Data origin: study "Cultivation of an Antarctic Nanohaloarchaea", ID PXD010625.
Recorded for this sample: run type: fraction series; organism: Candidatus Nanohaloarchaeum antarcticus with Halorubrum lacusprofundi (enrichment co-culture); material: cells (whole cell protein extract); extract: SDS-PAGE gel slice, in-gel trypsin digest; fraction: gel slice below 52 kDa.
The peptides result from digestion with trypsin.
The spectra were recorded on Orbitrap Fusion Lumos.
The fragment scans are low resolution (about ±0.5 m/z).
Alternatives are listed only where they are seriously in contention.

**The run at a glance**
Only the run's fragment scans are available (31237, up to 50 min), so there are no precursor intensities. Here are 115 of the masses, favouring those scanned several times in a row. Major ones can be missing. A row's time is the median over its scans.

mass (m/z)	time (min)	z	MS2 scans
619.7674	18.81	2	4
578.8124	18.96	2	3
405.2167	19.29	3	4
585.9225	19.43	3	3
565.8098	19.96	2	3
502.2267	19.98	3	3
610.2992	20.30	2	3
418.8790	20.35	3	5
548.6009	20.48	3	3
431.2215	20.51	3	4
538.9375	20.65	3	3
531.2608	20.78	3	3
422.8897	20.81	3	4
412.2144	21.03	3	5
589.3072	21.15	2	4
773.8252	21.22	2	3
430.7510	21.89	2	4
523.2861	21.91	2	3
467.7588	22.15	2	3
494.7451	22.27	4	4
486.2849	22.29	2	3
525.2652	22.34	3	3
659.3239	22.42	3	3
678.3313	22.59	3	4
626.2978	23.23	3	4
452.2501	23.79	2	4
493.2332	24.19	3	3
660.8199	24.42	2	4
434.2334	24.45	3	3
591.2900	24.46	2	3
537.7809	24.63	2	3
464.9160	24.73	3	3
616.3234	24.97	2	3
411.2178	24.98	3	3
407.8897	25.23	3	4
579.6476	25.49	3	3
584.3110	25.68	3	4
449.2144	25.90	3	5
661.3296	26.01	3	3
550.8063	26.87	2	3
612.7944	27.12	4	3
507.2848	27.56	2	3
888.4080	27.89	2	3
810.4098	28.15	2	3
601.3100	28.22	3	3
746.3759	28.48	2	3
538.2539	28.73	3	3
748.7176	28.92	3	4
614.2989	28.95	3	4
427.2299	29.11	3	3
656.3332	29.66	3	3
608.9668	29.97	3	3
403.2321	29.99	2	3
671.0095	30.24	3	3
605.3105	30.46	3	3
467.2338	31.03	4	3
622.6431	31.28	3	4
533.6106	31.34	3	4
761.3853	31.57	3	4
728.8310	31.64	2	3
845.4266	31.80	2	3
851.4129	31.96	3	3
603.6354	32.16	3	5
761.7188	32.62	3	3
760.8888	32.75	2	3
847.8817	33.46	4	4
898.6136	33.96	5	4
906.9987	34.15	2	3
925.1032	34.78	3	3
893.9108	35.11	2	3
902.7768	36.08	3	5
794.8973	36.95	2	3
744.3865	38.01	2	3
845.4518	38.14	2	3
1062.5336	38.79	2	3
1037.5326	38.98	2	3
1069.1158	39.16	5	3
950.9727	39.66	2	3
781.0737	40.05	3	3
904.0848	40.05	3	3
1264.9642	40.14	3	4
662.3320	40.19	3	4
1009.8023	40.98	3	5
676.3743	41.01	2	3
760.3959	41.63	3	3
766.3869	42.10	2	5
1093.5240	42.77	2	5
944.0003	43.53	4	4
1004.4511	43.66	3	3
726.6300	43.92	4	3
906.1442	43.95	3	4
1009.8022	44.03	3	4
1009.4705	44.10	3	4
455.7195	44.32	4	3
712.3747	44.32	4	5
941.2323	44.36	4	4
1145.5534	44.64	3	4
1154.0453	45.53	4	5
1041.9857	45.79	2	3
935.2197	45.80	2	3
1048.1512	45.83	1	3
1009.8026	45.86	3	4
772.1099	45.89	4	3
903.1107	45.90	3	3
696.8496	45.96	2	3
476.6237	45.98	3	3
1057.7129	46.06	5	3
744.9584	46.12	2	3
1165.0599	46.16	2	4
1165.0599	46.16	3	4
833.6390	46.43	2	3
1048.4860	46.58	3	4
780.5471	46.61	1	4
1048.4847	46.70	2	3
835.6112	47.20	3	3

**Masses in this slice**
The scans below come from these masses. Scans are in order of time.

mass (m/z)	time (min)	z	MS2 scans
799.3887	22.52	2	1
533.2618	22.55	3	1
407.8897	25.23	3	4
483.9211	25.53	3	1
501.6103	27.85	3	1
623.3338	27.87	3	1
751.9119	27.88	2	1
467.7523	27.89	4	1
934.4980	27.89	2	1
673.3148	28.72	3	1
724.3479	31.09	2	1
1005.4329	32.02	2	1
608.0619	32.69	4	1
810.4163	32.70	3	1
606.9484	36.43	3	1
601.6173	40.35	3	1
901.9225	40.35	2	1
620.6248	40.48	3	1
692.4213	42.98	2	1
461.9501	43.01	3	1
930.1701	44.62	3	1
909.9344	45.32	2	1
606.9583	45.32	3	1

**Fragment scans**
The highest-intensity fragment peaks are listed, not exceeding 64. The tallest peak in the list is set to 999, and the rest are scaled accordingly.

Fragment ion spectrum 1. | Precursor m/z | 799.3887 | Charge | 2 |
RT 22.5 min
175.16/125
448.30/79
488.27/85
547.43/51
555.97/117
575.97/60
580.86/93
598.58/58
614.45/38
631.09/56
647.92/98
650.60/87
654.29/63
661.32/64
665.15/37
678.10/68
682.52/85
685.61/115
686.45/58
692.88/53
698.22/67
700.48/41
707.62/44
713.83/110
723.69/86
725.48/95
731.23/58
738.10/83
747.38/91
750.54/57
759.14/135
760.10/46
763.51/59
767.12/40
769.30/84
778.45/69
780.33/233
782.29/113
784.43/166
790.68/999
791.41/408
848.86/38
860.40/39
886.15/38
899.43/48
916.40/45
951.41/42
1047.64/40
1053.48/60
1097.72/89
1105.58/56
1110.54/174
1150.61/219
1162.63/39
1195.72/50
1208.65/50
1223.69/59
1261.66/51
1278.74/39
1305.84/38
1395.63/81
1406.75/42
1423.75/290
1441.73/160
Call: RYQPHDPSEIAER (0.99)
Peak annotations:
y1+ 175.16
y4+ 488.27
y8+ 916.40
y9+ 1053.48
y10+ 1150.61
y10++ 575.97
y11+ 1278.74
y12+ 1441.73
b3+ 448.30
b5+ 682.52
b9+ 1110.54
b9++ 555.97
b10+ 1223.69
b11++ 647.92
b12+ 1423.75
y7-NH3+ 784.43
y8-NH3+ 899.43
y11-NH3+ 1261.66
b6-NH3+ 780.33
b12-NH3+ 1406.75
a10+ 1195.72
precursor-H2O++ 790.68

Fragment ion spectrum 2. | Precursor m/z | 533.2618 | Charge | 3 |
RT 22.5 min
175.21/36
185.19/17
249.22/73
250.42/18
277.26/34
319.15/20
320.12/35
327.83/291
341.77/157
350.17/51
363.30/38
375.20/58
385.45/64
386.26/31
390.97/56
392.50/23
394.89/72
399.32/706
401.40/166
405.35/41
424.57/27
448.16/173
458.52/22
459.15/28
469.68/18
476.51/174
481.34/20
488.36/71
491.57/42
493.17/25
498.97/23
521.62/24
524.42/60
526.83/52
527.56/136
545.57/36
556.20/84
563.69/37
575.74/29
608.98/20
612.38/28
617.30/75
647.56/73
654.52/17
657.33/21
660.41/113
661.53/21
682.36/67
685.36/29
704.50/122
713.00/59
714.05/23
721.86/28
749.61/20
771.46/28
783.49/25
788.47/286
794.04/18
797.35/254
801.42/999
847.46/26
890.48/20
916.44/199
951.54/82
Same neutral mass as scan 1, at another charge and at about the same time. The peaks in common include that scan's b3+, b5+, b9++, y1+, y4+, y8+ and y10++.
Call: RYQPHDPSEIAER (0.99)
Peak annotations:
y1+ 175.21
y3+ 375.20
y4+ 488.36
y5+ 617.30
y6+ 704.50
y7+ 801.42
y7++ 401.40
y8+ 916.44
y10++ 575.74
b2+ 320.12
b3+ 448.16
b5+ 682.36
b5++ 341.77
b6+ 797.35
b6++ 399.32
b8+++ 327.83
b9++ 556.20
b10++ 612.38

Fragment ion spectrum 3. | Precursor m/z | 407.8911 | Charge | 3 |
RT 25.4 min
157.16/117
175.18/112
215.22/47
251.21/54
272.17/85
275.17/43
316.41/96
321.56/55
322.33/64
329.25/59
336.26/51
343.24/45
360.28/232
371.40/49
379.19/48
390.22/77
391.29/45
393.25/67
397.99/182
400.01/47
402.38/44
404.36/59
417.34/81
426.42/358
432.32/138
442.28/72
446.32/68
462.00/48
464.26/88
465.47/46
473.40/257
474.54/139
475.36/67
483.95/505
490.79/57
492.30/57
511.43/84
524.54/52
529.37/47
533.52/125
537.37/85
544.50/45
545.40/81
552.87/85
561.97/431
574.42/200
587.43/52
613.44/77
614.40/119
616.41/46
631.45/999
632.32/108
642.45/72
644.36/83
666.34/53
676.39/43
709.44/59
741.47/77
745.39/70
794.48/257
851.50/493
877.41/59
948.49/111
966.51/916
Call: VGVTGPPDPQVR (0.80)
Peak annotations:
y1+ 175.18
y5+ 614.40
y9+ 966.51
y9++ 483.95
y10++ 533.52
y11++ 561.97
b2+ 157.16
b6+ 511.43
b10+ 948.49
y11-H2O++ 552.87
a4+ 329.25

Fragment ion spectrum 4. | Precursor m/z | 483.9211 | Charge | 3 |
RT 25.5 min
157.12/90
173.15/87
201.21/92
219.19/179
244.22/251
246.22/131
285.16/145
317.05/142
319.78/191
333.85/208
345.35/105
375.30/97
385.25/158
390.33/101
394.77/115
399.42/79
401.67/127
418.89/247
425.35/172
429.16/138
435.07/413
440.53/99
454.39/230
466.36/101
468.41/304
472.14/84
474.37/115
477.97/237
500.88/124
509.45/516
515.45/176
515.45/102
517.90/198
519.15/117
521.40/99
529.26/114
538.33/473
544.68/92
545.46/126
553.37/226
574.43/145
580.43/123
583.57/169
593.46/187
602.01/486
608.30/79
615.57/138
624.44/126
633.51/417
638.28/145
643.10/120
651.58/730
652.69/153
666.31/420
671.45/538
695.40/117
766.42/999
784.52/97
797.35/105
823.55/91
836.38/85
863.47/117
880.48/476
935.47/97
Call: FHEDHLGVVATPK (0.99)
Peak annotations:
y2+ 244.22
y3+ 345.35
y5+ 515.45
y7+ 671.45
y8+ 784.52
y11++ 583.57
y12+++ 435.07
b2+ 285.16
b4+ 529.26
b5+ 666.31
b5++ 333.85
b6++ 390.33
b7+ 836.38
b7++ 418.89
b8+ 935.47
b8++ 468.41
b9++ 517.90
b10++ 553.37
y4-NH3+ 399.42

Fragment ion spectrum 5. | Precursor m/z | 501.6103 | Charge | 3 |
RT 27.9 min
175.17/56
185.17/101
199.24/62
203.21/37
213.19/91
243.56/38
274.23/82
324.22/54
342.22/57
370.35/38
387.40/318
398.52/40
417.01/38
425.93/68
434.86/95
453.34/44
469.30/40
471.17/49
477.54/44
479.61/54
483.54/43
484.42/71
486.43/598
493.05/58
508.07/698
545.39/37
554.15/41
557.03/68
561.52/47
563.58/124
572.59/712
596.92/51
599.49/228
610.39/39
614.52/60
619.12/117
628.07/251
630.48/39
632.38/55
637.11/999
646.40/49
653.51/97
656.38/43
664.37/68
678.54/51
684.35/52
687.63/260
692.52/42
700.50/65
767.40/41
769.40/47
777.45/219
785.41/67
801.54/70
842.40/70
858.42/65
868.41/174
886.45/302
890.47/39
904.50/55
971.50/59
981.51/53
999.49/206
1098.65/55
Call: ETEEGRTTIVLVR (0.99)
Peak annotations:
y1+ 175.17
y2+ 274.23
y3+ 387.40
y4+ 486.43
y5+ 599.49
y6+ 700.50
y7+ 801.54
y8++ 479.61
y9++ 508.07
y10++ 572.59
y11++ 637.11
y12++ 687.63
b8+ 904.50
y10-H2O++ 563.58
y11-H2O++ 628.07
b2-H2O+ 213.19
b6-H2O+ 684.35
b7-H2O+ 785.41
b8-H2O+ 886.45
b9-H2O+ 999.49
b10-H2O+ 1098.65
a2+ 203.21

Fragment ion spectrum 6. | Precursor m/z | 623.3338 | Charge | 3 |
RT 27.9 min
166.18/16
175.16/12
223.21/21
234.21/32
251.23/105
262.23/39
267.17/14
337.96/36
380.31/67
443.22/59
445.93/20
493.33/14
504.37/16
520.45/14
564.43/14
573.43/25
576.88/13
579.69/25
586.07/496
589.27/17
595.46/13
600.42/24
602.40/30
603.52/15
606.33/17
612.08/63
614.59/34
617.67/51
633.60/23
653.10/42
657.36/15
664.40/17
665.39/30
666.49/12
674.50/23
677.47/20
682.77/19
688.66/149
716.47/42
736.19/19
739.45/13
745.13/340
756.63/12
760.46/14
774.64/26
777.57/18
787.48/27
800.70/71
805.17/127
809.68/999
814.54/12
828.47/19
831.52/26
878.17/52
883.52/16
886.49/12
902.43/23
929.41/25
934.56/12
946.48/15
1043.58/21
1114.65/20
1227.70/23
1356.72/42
Call: LHEIATTRDDLVLESR (0.99)
Peak annotations:
y2+ 262.23
y6+ 716.47
y7+ 831.52
y10++ 602.40
y11++ 653.10
y12++ 688.66
y13++ 745.13
y14++ 809.68
y15++ 878.17
y15+++ 586.07
b2+ 251.23
b3+ 380.31
b6+ 665.39
b11++ 633.60
a2+ 223.21
b6+ isotope 666.49

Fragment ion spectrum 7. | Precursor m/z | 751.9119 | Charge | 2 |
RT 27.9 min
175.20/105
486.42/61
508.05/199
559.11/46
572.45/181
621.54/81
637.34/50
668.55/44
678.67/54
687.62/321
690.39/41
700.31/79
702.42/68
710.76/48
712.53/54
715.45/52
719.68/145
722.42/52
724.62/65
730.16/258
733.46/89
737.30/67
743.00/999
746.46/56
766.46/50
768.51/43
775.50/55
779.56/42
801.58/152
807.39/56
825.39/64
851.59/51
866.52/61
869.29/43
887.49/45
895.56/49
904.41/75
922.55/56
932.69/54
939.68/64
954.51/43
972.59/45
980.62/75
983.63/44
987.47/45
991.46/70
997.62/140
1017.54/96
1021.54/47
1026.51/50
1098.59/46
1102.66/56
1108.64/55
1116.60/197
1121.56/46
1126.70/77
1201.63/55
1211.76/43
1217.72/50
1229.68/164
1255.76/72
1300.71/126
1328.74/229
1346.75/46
Same neutral mass as scan 5, in a different charge state and at about the same time. The peaks in common include scan 5's b8+, y1+, y4+, y7+, y9++, y10++ and y12++.
Call: ETEEGRTTIVLVR (0.99)
Peak annotations:
y1+ 175.20
y4+ 486.42
y7+ 801.58
y9++ 508.05
y10++ 572.45
y12++ 687.62
b6+ 702.42
b8+ 904.41
b9+ 1017.54
b10+ 1116.60
b11+ 1229.68
b12+ 1328.74
y8-H2O+ 939.68
y9-NH3+ 997.62
y10-NH3+ 1126.70
y11-NH3+ 1255.76
b8-NH3+ 887.49
b10-H2O+ 1098.59
b11-H2O+ 1211.76
a12+ 1300.71
precursor-H2O++ 743.00

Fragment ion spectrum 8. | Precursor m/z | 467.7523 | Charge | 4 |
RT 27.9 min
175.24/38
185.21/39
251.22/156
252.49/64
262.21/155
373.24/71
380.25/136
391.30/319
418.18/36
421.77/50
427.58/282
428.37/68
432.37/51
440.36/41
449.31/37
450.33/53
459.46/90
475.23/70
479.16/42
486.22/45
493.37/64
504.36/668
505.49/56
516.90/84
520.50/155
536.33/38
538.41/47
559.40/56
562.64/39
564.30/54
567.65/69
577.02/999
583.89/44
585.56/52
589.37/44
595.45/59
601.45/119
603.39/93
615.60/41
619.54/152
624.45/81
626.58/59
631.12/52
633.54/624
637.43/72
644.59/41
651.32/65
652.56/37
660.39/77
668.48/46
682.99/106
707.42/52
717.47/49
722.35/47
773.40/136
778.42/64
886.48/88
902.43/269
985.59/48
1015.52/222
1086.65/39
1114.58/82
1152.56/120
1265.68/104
The same neutral mass as scan 6, at another charge and at about the same time. Shared peaks include that scan's b2+, b3+, b11++ and y2+.
Call: LHEIATTRDDLVLESR (0.99)
Peak annotations:
y1+ 175.24
y2+ 262.21
y3+ 391.30
y4+ 504.36
y5+ 603.39
y12+++ 459.46
b2+ 251.22
b3+ 380.25
b4+ 493.37
b5+ 564.30
b10+ 1152.56
b10++ 577.02
b11+ 1265.68
b11++ 633.54
b12++ 682.99
y3-H2O+ 373.24
b4-H2O+ 475.23
b11-H2O++ 624.45
a6+ 637.43
y4+ isotope 505.49

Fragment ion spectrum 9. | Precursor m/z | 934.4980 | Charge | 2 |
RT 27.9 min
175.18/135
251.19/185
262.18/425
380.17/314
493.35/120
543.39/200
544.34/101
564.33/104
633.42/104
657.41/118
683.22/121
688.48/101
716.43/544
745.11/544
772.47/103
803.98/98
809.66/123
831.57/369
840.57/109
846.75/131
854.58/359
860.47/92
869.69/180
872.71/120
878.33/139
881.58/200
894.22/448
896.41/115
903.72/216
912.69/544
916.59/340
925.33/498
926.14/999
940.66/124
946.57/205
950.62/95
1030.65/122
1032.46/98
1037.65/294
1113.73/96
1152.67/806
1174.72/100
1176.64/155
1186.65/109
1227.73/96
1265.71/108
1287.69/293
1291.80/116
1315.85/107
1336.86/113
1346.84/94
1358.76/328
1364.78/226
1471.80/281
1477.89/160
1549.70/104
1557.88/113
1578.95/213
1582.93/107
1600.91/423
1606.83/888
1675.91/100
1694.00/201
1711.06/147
The same neutral mass as scan 8, in a different charge state and at about the same time. Shared peaks include scan 8's b3+, b4+, b5+, b10+, b11+, b11++, y1+ and y2+.
Call: LHEIATTRDDLVLESR (0.99)
Peak annotations:
y1+ 175.18
y2+ 262.18
y6+ 716.43
y7+ 831.57
y8+ 946.57
y12++ 688.48
y13++ 745.11
y14++ 809.66
b2+ 251.19
b3+ 380.17
b4+ 493.35
b5+ 564.33
b9+ 1037.65
b10+ 1152.67
b11+ 1265.71
b11++ 633.42
b12+ 1364.78
b13+ 1477.89
b14+ 1606.83
b14++ 803.98
b15+ 1694.00
y10-NH3+ 1186.65
y11-NH3+ 1287.69
y12-NH3+ 1358.76
y13-NH3+ 1471.80
y14-NH3+ 1600.91
b12-H2O+ 1346.84
b15-H2O+ 1675.91
a14+ 1578.95
precursor-H2O++ 925.33

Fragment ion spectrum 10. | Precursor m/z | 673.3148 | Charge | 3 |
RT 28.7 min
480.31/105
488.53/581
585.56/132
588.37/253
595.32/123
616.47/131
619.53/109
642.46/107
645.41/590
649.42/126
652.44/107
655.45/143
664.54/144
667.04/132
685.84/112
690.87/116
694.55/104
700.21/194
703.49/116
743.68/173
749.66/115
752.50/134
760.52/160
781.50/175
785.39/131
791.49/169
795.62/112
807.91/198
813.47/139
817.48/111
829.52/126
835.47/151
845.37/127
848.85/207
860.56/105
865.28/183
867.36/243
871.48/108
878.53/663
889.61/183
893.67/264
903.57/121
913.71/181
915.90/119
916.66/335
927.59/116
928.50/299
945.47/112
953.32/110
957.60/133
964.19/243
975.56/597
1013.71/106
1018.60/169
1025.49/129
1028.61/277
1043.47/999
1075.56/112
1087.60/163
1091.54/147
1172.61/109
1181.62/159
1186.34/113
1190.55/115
Call: RGDVC(+57.02)GPADDPPSVAETFK (0.99)
Peak annotations:
y5+ 595.32
y6+ 694.55
y7+ 781.50
y8+ 878.53
y9+ 975.56
y9++ 488.53
y16++ 845.37
b5+ 588.37
b6+ 645.41
b8+ 813.47
b9+ 928.50
b10+ 1043.47
b12++ 619.53
y8-H2O+ 860.56
b10-H2O+ 1025.49

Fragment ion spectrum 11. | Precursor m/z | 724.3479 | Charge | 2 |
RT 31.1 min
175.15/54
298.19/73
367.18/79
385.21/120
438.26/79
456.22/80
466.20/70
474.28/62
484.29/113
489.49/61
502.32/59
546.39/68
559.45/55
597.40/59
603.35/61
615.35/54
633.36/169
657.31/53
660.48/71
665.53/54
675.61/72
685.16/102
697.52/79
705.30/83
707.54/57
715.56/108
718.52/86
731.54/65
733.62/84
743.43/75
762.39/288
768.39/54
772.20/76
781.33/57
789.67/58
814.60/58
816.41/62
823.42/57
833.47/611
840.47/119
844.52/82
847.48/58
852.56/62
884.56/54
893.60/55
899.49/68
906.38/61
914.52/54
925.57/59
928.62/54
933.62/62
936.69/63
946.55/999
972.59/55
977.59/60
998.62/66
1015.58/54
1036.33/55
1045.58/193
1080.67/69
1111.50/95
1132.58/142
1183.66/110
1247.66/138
Call: EADSVLAESIEER (0.99)
Peak annotations:
y1+ 175.15
y4+ 546.39
y5+ 633.36
y6+ 762.39
y7+ 833.47
y8+ 946.55
y9+ 1045.58
y10+ 1132.58
y11+ 1247.66
b5+ 502.32
b10+ 1015.58
y7-NH3+ 816.41
b3-H2O+ 298.19
b4-H2O+ 385.21
b5-H2O+ 484.29
b6-H2O+ 597.40
b9-H2O+ 884.56
a5+ 474.28
precursor-H2O++ 715.56

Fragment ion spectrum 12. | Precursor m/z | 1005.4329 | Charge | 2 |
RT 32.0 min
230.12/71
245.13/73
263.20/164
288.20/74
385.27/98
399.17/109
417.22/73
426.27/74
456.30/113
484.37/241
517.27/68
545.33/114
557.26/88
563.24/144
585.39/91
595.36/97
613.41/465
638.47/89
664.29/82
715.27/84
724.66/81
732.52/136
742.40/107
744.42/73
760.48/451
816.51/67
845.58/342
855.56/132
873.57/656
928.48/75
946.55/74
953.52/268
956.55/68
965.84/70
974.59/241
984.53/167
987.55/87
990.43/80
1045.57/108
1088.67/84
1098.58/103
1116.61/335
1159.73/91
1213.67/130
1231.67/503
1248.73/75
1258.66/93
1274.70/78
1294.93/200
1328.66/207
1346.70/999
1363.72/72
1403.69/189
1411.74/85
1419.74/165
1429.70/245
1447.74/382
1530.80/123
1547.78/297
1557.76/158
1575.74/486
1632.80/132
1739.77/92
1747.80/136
Call: ERVVEFLENDDTQGDDE (0.99)
Peak annotations:
y2+ 263.20
y5+ 563.24
y6+ 664.29
b3+ 385.27
b4+ 484.37
b5+ 613.41
b6+ 760.48
b7+ 873.57
b9+ 1116.61
b10+ 1231.67
b11+ 1346.70
b12+ 1447.74
b12++ 724.66
b13+ 1575.74
b14+ 1632.80
b15+ 1747.80
y2-H2O+ 245.13
y4-H2O+ 417.22
y5-H2O+ 545.33
y9-H2O+ 990.43
b5-H2O+ 595.36
b6-H2O+ 742.40
b7-H2O+ 855.56
b8-H2O+ 984.53
b9-H2O+ 1098.58
b10-H2O+ 1213.67
b11-H2O+ 1328.66
b12-H2O+ 1429.70
b13-H2O+ 1557.76
a4+ 456.30
a5+ 585.39
a6+ 732.52
a7+ 845.58
a8+ 974.59
a9+ 1088.67
a12+ 1419.74
a13+ 1547.78

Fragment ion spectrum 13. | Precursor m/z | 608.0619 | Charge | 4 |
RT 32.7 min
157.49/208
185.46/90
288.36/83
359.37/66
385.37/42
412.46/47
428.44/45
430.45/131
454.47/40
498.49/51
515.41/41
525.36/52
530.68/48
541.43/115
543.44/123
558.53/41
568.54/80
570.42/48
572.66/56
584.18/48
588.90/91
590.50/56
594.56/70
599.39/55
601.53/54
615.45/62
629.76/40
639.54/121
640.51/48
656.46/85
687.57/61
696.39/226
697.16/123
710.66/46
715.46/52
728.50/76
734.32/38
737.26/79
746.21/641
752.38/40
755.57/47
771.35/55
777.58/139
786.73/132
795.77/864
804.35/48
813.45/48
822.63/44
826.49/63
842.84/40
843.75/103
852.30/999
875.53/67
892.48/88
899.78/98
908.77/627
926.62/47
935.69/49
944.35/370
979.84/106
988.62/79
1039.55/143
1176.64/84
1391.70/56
Call: AIDGDAALLVVNTHFDHVSAHAR (0.99)
Peak annotations:
y5+ 541.43
y7+ 777.58
y8+ 892.48
y9+ 1039.55
y10+ 1176.64
y10++ 588.90
y11++ 639.54
y12+ 1391.70
y13++ 746.21
y14++ 795.77
y15++ 852.30
y16++ 908.77
y17++ 944.35
b2+ 185.46
b6+ 543.44
b19++ 988.62
y8-NH3+ 875.53
y14-H2O++ 786.73
y16-H2O++ 899.78
b6-H2O+ 525.36
b9-H2O+ 822.63
a6+ 515.41
y18++ or b19-H2O++ 979.84

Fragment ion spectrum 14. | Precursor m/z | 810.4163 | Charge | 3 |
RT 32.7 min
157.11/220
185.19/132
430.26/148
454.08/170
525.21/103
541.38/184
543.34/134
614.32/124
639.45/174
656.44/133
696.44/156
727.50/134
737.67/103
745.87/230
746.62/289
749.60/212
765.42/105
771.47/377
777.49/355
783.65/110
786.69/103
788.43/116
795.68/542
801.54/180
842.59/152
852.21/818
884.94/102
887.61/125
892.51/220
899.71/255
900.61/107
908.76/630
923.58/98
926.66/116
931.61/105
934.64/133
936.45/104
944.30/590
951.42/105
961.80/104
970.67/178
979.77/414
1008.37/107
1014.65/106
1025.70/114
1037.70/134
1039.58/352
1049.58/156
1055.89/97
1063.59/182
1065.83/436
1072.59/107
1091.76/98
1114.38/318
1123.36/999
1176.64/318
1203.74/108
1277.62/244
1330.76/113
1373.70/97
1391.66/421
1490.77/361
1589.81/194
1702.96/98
Same neutral mass as scan 13, at another charge and at about the same time. Shared peaks include that scan's y10+, y11++, y12+, y13++, y14++, y15++, y16++ and y17++.
Call: AIDGDAALLVVNTHFDHVSAHAR (0.99)
Peak annotations:
y5+ 541.38
y7+ 777.49
y8+ 892.51
y9+ 1039.58
y10+ 1176.64
y11+ 1277.62
y11++ 639.45
y12+ 1391.66
y13+ 1490.77
y13++ 745.87
y14+ 1589.81
y14++ 795.68
y15+ 1702.96
y15++ 852.21
y16++ 908.76
y17++ 944.30
y18++ 979.77
y20++ 1065.83
y21++ 1123.36
b2+ 185.19
b6+ 543.34
b7+ 614.32
b8+ 727.50
y16-H2O++ 899.71
y18-H2O++ 970.67
a2+ or y1-H2O+ 157.11
y12-H2O+ or b14-NH3+ 1373.70

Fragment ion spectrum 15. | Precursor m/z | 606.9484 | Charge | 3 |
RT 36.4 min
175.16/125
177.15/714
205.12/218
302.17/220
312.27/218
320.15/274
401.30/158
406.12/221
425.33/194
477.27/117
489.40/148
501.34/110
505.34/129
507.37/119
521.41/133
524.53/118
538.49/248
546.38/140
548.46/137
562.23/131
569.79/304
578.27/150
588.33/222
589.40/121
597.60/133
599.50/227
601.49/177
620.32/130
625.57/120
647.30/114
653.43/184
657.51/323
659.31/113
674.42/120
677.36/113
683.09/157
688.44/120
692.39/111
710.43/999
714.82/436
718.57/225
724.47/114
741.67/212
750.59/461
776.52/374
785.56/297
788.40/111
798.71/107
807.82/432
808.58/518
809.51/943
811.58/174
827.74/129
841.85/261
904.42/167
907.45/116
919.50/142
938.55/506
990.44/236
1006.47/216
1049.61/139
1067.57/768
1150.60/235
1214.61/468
Call: GFDADVM(+15.99)EEVGDLIHR (0.99)
Peak annotations:
y1+ 175.16
y2+ 312.27
y3+ 425.33
y4+ 538.49
y5+ 653.43
y6+ 710.43
y7+ 809.51
y8+ 938.55
y9+ 1067.57
y10+ 1214.61
y11++ 657.51
y12++ 714.82
y12+++ 477.27
y13++ 750.59
y14++ 807.82
b2+ 205.12
b3+ 320.15
y6-H2O+ 692.39
y9-H2O+ 1049.61
b3-H2O+ 302.17
b10-H2O++ 546.38
a2+ 177.15

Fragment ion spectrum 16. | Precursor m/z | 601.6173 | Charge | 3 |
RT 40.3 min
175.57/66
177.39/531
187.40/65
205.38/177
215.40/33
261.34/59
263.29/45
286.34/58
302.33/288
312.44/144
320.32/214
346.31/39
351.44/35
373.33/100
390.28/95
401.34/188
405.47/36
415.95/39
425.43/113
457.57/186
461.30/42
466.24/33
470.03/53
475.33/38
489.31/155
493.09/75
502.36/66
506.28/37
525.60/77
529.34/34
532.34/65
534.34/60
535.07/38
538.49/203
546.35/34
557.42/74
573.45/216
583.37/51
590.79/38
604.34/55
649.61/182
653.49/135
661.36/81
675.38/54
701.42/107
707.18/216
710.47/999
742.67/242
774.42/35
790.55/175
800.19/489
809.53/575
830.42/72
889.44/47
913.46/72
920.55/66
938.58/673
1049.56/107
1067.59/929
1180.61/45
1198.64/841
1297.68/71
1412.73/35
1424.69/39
Against scan 15, this peptide measures about 15.99 Da lighter. Shared peaks include scan 15's y2+, y3+, y4+, y5+, y6+, y7+, y8+ and y9+. Moved by the same mass, divided by the ion's charge: scan 15's y10+ to 1198.64, y11++ to 649.61, y12++ to 707.18, y13++ to 742.67, y14++ to 800.19.
Call: GFDADVMEEVGDLIHR (0.99)
Peak annotations:
y2+ 312.44
y3+ 425.43
y4+ 538.49
y5+ 653.49
y6+ 710.47
y7+ 809.53
y7++ 405.47
y8+ 938.58
y8++ 470.03
y9+ 1067.59
y9++ 534.34
y10+ 1198.64
y11+ 1297.68
y11++ 649.61
y12+ 1412.73
y12++ 707.18
y13++ 742.67
y14++ 800.19
b2+ 205.38
b3+ 320.32
b5+ 506.28
y8-H2O+ 920.55
y9-H2O+ 1049.56
b3-H2O+ 302.33
b4-H2O+ 373.33
a2+ 177.39

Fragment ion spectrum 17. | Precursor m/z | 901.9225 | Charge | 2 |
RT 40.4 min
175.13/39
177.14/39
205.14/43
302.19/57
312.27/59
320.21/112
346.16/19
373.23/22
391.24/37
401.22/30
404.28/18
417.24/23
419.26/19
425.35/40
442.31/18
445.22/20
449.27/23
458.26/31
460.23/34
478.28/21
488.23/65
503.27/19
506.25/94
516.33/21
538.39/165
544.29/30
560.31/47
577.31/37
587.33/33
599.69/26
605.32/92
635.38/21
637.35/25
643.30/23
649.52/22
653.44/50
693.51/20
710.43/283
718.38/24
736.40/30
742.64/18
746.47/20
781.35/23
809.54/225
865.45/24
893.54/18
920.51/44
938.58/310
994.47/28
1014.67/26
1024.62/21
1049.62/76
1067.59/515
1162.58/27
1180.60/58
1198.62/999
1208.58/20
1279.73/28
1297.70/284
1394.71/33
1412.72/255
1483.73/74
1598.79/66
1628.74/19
The same neutral mass as scan 16, in a different charge state and at about the same time. The peaks in common include scan 16's y6+, y7+, y8+, y9+, y10+, y11+, y11++ and y12+.
Call: GFDADVMEEVGDLIHR (0.99)
Peak annotations:
y1+ 175.13
y2+ 312.27
y3+ 425.35
y4+ 538.39
y5+ 653.44
y6+ 710.43
y7+ 809.54
y8+ 938.58
y9+ 1067.59
y10+ 1198.62
y11+ 1297.70
y11++ 649.52
y12+ 1412.72
y13+ 1483.73
y14+ 1598.79
b2+ 205.14
b3+ 320.21
b4+ 391.24
b5+ 506.25
b6+ 605.32
b7+ 736.40
b8+ 865.45
b9+ 994.47
b15+ 1628.74
y5-H2O+ 635.38
y6-NH3+ 693.51
y8-H2O+ 920.51
y9-H2O+ 1049.62
y10-H2O+ 1180.60
y11-H2O+ 1279.73
y12-H2O+ 1394.71
b3-H2O+ 302.19
b4-H2O+ 373.23
b5-H2O+ 488.23
b6-H2O+ 587.33
b7-H2O+ 718.38
a2+ 177.14
a5+ 478.28
a6+ 577.31

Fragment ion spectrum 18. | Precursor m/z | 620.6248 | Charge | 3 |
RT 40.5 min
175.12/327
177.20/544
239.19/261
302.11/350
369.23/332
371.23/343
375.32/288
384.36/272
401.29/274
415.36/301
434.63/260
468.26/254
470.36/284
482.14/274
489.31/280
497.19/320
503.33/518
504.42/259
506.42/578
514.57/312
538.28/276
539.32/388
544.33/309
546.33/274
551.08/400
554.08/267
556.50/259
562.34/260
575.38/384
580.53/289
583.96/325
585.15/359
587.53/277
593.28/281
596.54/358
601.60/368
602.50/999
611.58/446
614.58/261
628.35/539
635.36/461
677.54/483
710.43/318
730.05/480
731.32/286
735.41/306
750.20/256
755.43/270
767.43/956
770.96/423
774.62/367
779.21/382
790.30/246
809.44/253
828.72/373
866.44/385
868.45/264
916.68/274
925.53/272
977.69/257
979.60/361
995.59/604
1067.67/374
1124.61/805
Relative to scan 17, this peptide measures about 57.02 Da heavier. Shared peaks include scan 17's y1+. Shifted by that mass: scan 17's y2+ to 369.23, y5+ to 710.43, y6+ to 767.43, y7+ to 866.44, y8+ to 995.59.
Call: GFDADVMEEVGDLIH(+57.02)R (0.55) or GFDADVMEEVGD(+57.02)LIHR (0.15)
The site of the modification is ambiguous.
Peak annotations, assuming the first:
y1+ 175.12
y2+ 369.23
y5+ 710.43
y6+ 767.43
y6++ 384.36
y7+ 866.44
y8+ 995.59
y9+ 1124.61
y10++ 628.35
y12++ 735.41
y13++ 770.96
y13+++ 514.57
y14++ 828.72
b3-H2O+ 302.11
b10-H2O++ 538.28
a2+ 177.20

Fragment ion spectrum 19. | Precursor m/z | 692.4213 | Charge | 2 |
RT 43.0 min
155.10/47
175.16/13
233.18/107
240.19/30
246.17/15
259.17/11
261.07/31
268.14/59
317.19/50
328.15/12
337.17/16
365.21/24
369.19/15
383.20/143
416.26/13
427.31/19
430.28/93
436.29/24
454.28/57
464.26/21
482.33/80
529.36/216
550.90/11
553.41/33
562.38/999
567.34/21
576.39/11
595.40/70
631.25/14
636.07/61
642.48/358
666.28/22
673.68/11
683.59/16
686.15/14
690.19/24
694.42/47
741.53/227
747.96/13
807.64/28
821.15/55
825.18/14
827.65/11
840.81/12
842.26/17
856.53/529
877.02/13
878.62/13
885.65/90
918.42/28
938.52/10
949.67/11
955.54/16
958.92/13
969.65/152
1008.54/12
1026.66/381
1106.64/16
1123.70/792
Call: LFPGIDVLVIAAR (0.99)
Peak annotations:
y1+ 175.16
y2+ 246.17
y3+ 317.19
y4+ 430.28
y5+ 529.36
y6+ 642.48
y7+ 741.53
y8+ 856.53
y9+ 969.65
y10+ 1026.66
y11+ 1123.70
y11++ 562.38
y12++ 636.07
b2+ 261.07
y11-H2O++ 553.41
a2+ 233.18

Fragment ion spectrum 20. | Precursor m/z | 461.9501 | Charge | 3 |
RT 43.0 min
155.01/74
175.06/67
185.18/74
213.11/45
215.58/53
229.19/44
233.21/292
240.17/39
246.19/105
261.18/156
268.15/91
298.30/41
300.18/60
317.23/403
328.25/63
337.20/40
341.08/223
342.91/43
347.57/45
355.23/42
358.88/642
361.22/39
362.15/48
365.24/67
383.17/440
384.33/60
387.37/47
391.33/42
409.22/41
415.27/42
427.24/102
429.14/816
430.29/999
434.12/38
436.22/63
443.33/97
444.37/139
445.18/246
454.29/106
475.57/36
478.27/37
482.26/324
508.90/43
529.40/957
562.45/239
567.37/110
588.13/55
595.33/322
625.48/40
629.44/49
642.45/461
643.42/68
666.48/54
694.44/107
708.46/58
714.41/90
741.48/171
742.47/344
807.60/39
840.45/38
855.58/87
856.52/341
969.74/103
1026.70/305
Same neutral mass as scan 19, at another charge and at about the same time. The peaks in common include that scan's y4+, y5+, y6+, y7+, y8+, y9+, y10+ and y11++.
Call: LFPGIDVLVIAAR (0.99)
Peak annotations:
y1+ 175.06
y2+ 246.19
y3+ 317.23
y4+ 430.29
y5+ 529.40
y6+ 642.45
y7+ 741.48
y8+ 856.52
y8++ 429.14
y9+ 969.74
y10+ 1026.70
y11++ 562.45
b2+ 261.18
b4+ 415.27
b7+ 742.47
b8+ 855.58
y2-NH3+ 229.19
y3-NH3+ 300.18
a2+ 233.21
a7+ 714.41

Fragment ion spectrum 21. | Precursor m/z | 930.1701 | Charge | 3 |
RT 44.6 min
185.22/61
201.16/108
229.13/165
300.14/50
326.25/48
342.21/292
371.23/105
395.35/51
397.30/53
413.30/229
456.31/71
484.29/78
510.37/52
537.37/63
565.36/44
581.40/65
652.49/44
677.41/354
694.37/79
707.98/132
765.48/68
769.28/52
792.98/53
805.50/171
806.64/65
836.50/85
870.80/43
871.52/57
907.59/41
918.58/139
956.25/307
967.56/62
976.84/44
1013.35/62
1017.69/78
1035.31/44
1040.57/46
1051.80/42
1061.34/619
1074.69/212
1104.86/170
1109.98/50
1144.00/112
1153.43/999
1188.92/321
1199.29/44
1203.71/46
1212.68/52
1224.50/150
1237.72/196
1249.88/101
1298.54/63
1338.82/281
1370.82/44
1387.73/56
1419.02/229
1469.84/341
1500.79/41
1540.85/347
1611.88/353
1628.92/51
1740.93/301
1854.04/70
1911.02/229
Call: DILAAPSPIGLEAAMTYGVLKPYLER (0.99)
Peak annotations:
y5+ 677.41
y6+ 805.50
y7+ 918.58
y8+ 1017.69
y9+ 1074.69
y10+ 1237.72
y11+ 1338.82
y12+ 1469.84
y13+ 1540.85
y14+ 1611.88
y15+ 1740.93
y16+ 1854.04
y17+ 1911.02
y17++ 956.25
y19++ 1061.34
y19+++ 707.98
y20++ 1104.86
y21++ 1153.43
y21+++ 769.28
y22++ 1188.92
y22+++ 792.98
y23++ 1224.50
b2+ 229.13
b3+ 342.21
b4+ 413.30
b5+ 484.29
b6+ 581.40
b8+ 765.48
y21-H2O++ 1144.00
b4-H2O+ 395.35
a2+ 201.16
a5+ 456.31
a10+ 907.59

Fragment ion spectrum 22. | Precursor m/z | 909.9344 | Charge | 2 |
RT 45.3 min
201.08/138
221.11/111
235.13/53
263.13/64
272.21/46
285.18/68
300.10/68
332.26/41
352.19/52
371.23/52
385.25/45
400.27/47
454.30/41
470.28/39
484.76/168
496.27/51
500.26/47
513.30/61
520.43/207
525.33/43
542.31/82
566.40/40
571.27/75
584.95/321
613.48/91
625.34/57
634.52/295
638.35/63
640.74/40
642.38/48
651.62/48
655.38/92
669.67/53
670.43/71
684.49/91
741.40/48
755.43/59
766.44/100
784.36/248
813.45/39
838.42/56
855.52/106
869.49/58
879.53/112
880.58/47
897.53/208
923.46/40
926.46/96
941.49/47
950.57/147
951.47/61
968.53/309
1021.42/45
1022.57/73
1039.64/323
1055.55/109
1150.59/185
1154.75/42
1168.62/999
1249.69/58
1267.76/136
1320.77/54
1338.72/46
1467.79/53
Call: LNGLDAAELAAEVAEMMA (0.99)
Peak annotations:
y2+ 221.11
y3+ 352.19
b3+ 285.18
b5+ 513.30
b7+ 655.38
b8+ 784.36
b9+ 897.53
b10+ 968.53
b11+ 1039.64
b12+ 1168.62
b13+ 1267.76
b14+ 1338.72
b15+ 1467.79
b5-NH3+ 496.27
b6-H2O+ 566.40
b7-NH3+ 638.35
b8-H2O+ 766.44
b9-H2O+ 879.53
b10-H2O+ 950.57
b11-NH3+ 1022.57
b12-H2O+ 1150.59
b13-H2O+ 1249.69
b14-H2O+ 1320.77
a9+ 869.49

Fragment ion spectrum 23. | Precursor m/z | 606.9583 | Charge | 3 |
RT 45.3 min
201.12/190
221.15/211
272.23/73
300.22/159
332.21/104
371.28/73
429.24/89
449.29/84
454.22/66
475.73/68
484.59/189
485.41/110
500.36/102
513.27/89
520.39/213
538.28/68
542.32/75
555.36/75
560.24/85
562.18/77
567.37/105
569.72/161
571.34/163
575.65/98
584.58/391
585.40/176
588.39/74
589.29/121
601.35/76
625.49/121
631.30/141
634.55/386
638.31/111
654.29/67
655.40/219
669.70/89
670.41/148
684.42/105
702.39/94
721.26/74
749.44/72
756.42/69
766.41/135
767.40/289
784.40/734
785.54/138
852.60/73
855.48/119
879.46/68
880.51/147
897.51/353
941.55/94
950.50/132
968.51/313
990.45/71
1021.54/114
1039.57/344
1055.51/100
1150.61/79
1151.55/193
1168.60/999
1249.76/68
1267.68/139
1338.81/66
Same neutral mass as scan 22, at another charge and at about the same time. Shared peaks include that scan's b8+, b9+, b10+, b11+, b12+, b13+, b14+ and y2+.
Call: LNGLDAAELAAEVAEMMA (0.99)
Peak annotations:
y2+ 221.15
b5+ 513.27
b7+ 655.40
b8+ 784.40
b9+ 897.51
b9++ 449.29
b10+ 968.51
b11+ 1039.57
b11++ 520.39
b12+ 1168.60
b12++ 584.58
b13+ 1267.68
b13++ 634.55
b14+ 1338.81
b6-NH3+ 567.37
b7-NH3+ 638.31
b8-H2O+ 766.41
b8-NH3+ 767.40
b9-H2O+ 879.46
b9-NH3+ 880.51
b10-H2O+ 950.50
b10-H2O++ 475.73
b11-H2O+ 1021.54
b12-H2O+ 1150.61
b12-NH3+ 1151.55
b13-H2O+ 1249.76
b13-H2O++ 625.49
a8+ 756.42
b8+ isotope 785.54

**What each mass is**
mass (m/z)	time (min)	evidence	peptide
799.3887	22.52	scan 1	RYQPHDPSEIAER
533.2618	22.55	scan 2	RYQPHDPSEIAER
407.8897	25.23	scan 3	VGVTGPPDPQVR (uncertain)
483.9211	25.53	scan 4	FHEDHLGVVATPK
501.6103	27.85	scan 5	ETEEGRTTIVLVR
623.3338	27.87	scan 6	LHEIATTRDDLVLESR
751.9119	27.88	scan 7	ETEEGRTTIVLVR
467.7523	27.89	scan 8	LHEIATTRDDLVLESR
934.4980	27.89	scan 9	LHEIATTRDDLVLESR
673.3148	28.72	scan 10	RGDVC(+57.02)GPADDPPSVAETFK
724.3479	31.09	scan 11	EADSVLAESIEER
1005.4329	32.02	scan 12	ERVVEFLENDDTQGDDE
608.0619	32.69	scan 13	AIDGDAALLVVNTHFDHVSAHAR
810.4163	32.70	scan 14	AIDGDAALLVVNTHFDHVSAHAR
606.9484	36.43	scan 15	GFDADVM(+15.99)EEVGDLIHR
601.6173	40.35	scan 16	GFDADVMEEVGDLIHR
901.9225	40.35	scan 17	GFDADVMEEVGDLIHR
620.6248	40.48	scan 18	GFDADVMEEVGDLIH(+57.02)R (uncertain)
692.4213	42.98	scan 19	LFPGIDVLVIAAR
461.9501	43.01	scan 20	LFPGIDVLVIAAR
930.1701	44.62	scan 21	DILAAPSPIGLEAAMTYGVLKPYLER
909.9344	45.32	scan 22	LNGLDAAELAAEVAEMMA
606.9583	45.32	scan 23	LNGLDAAELAAEVAEMMA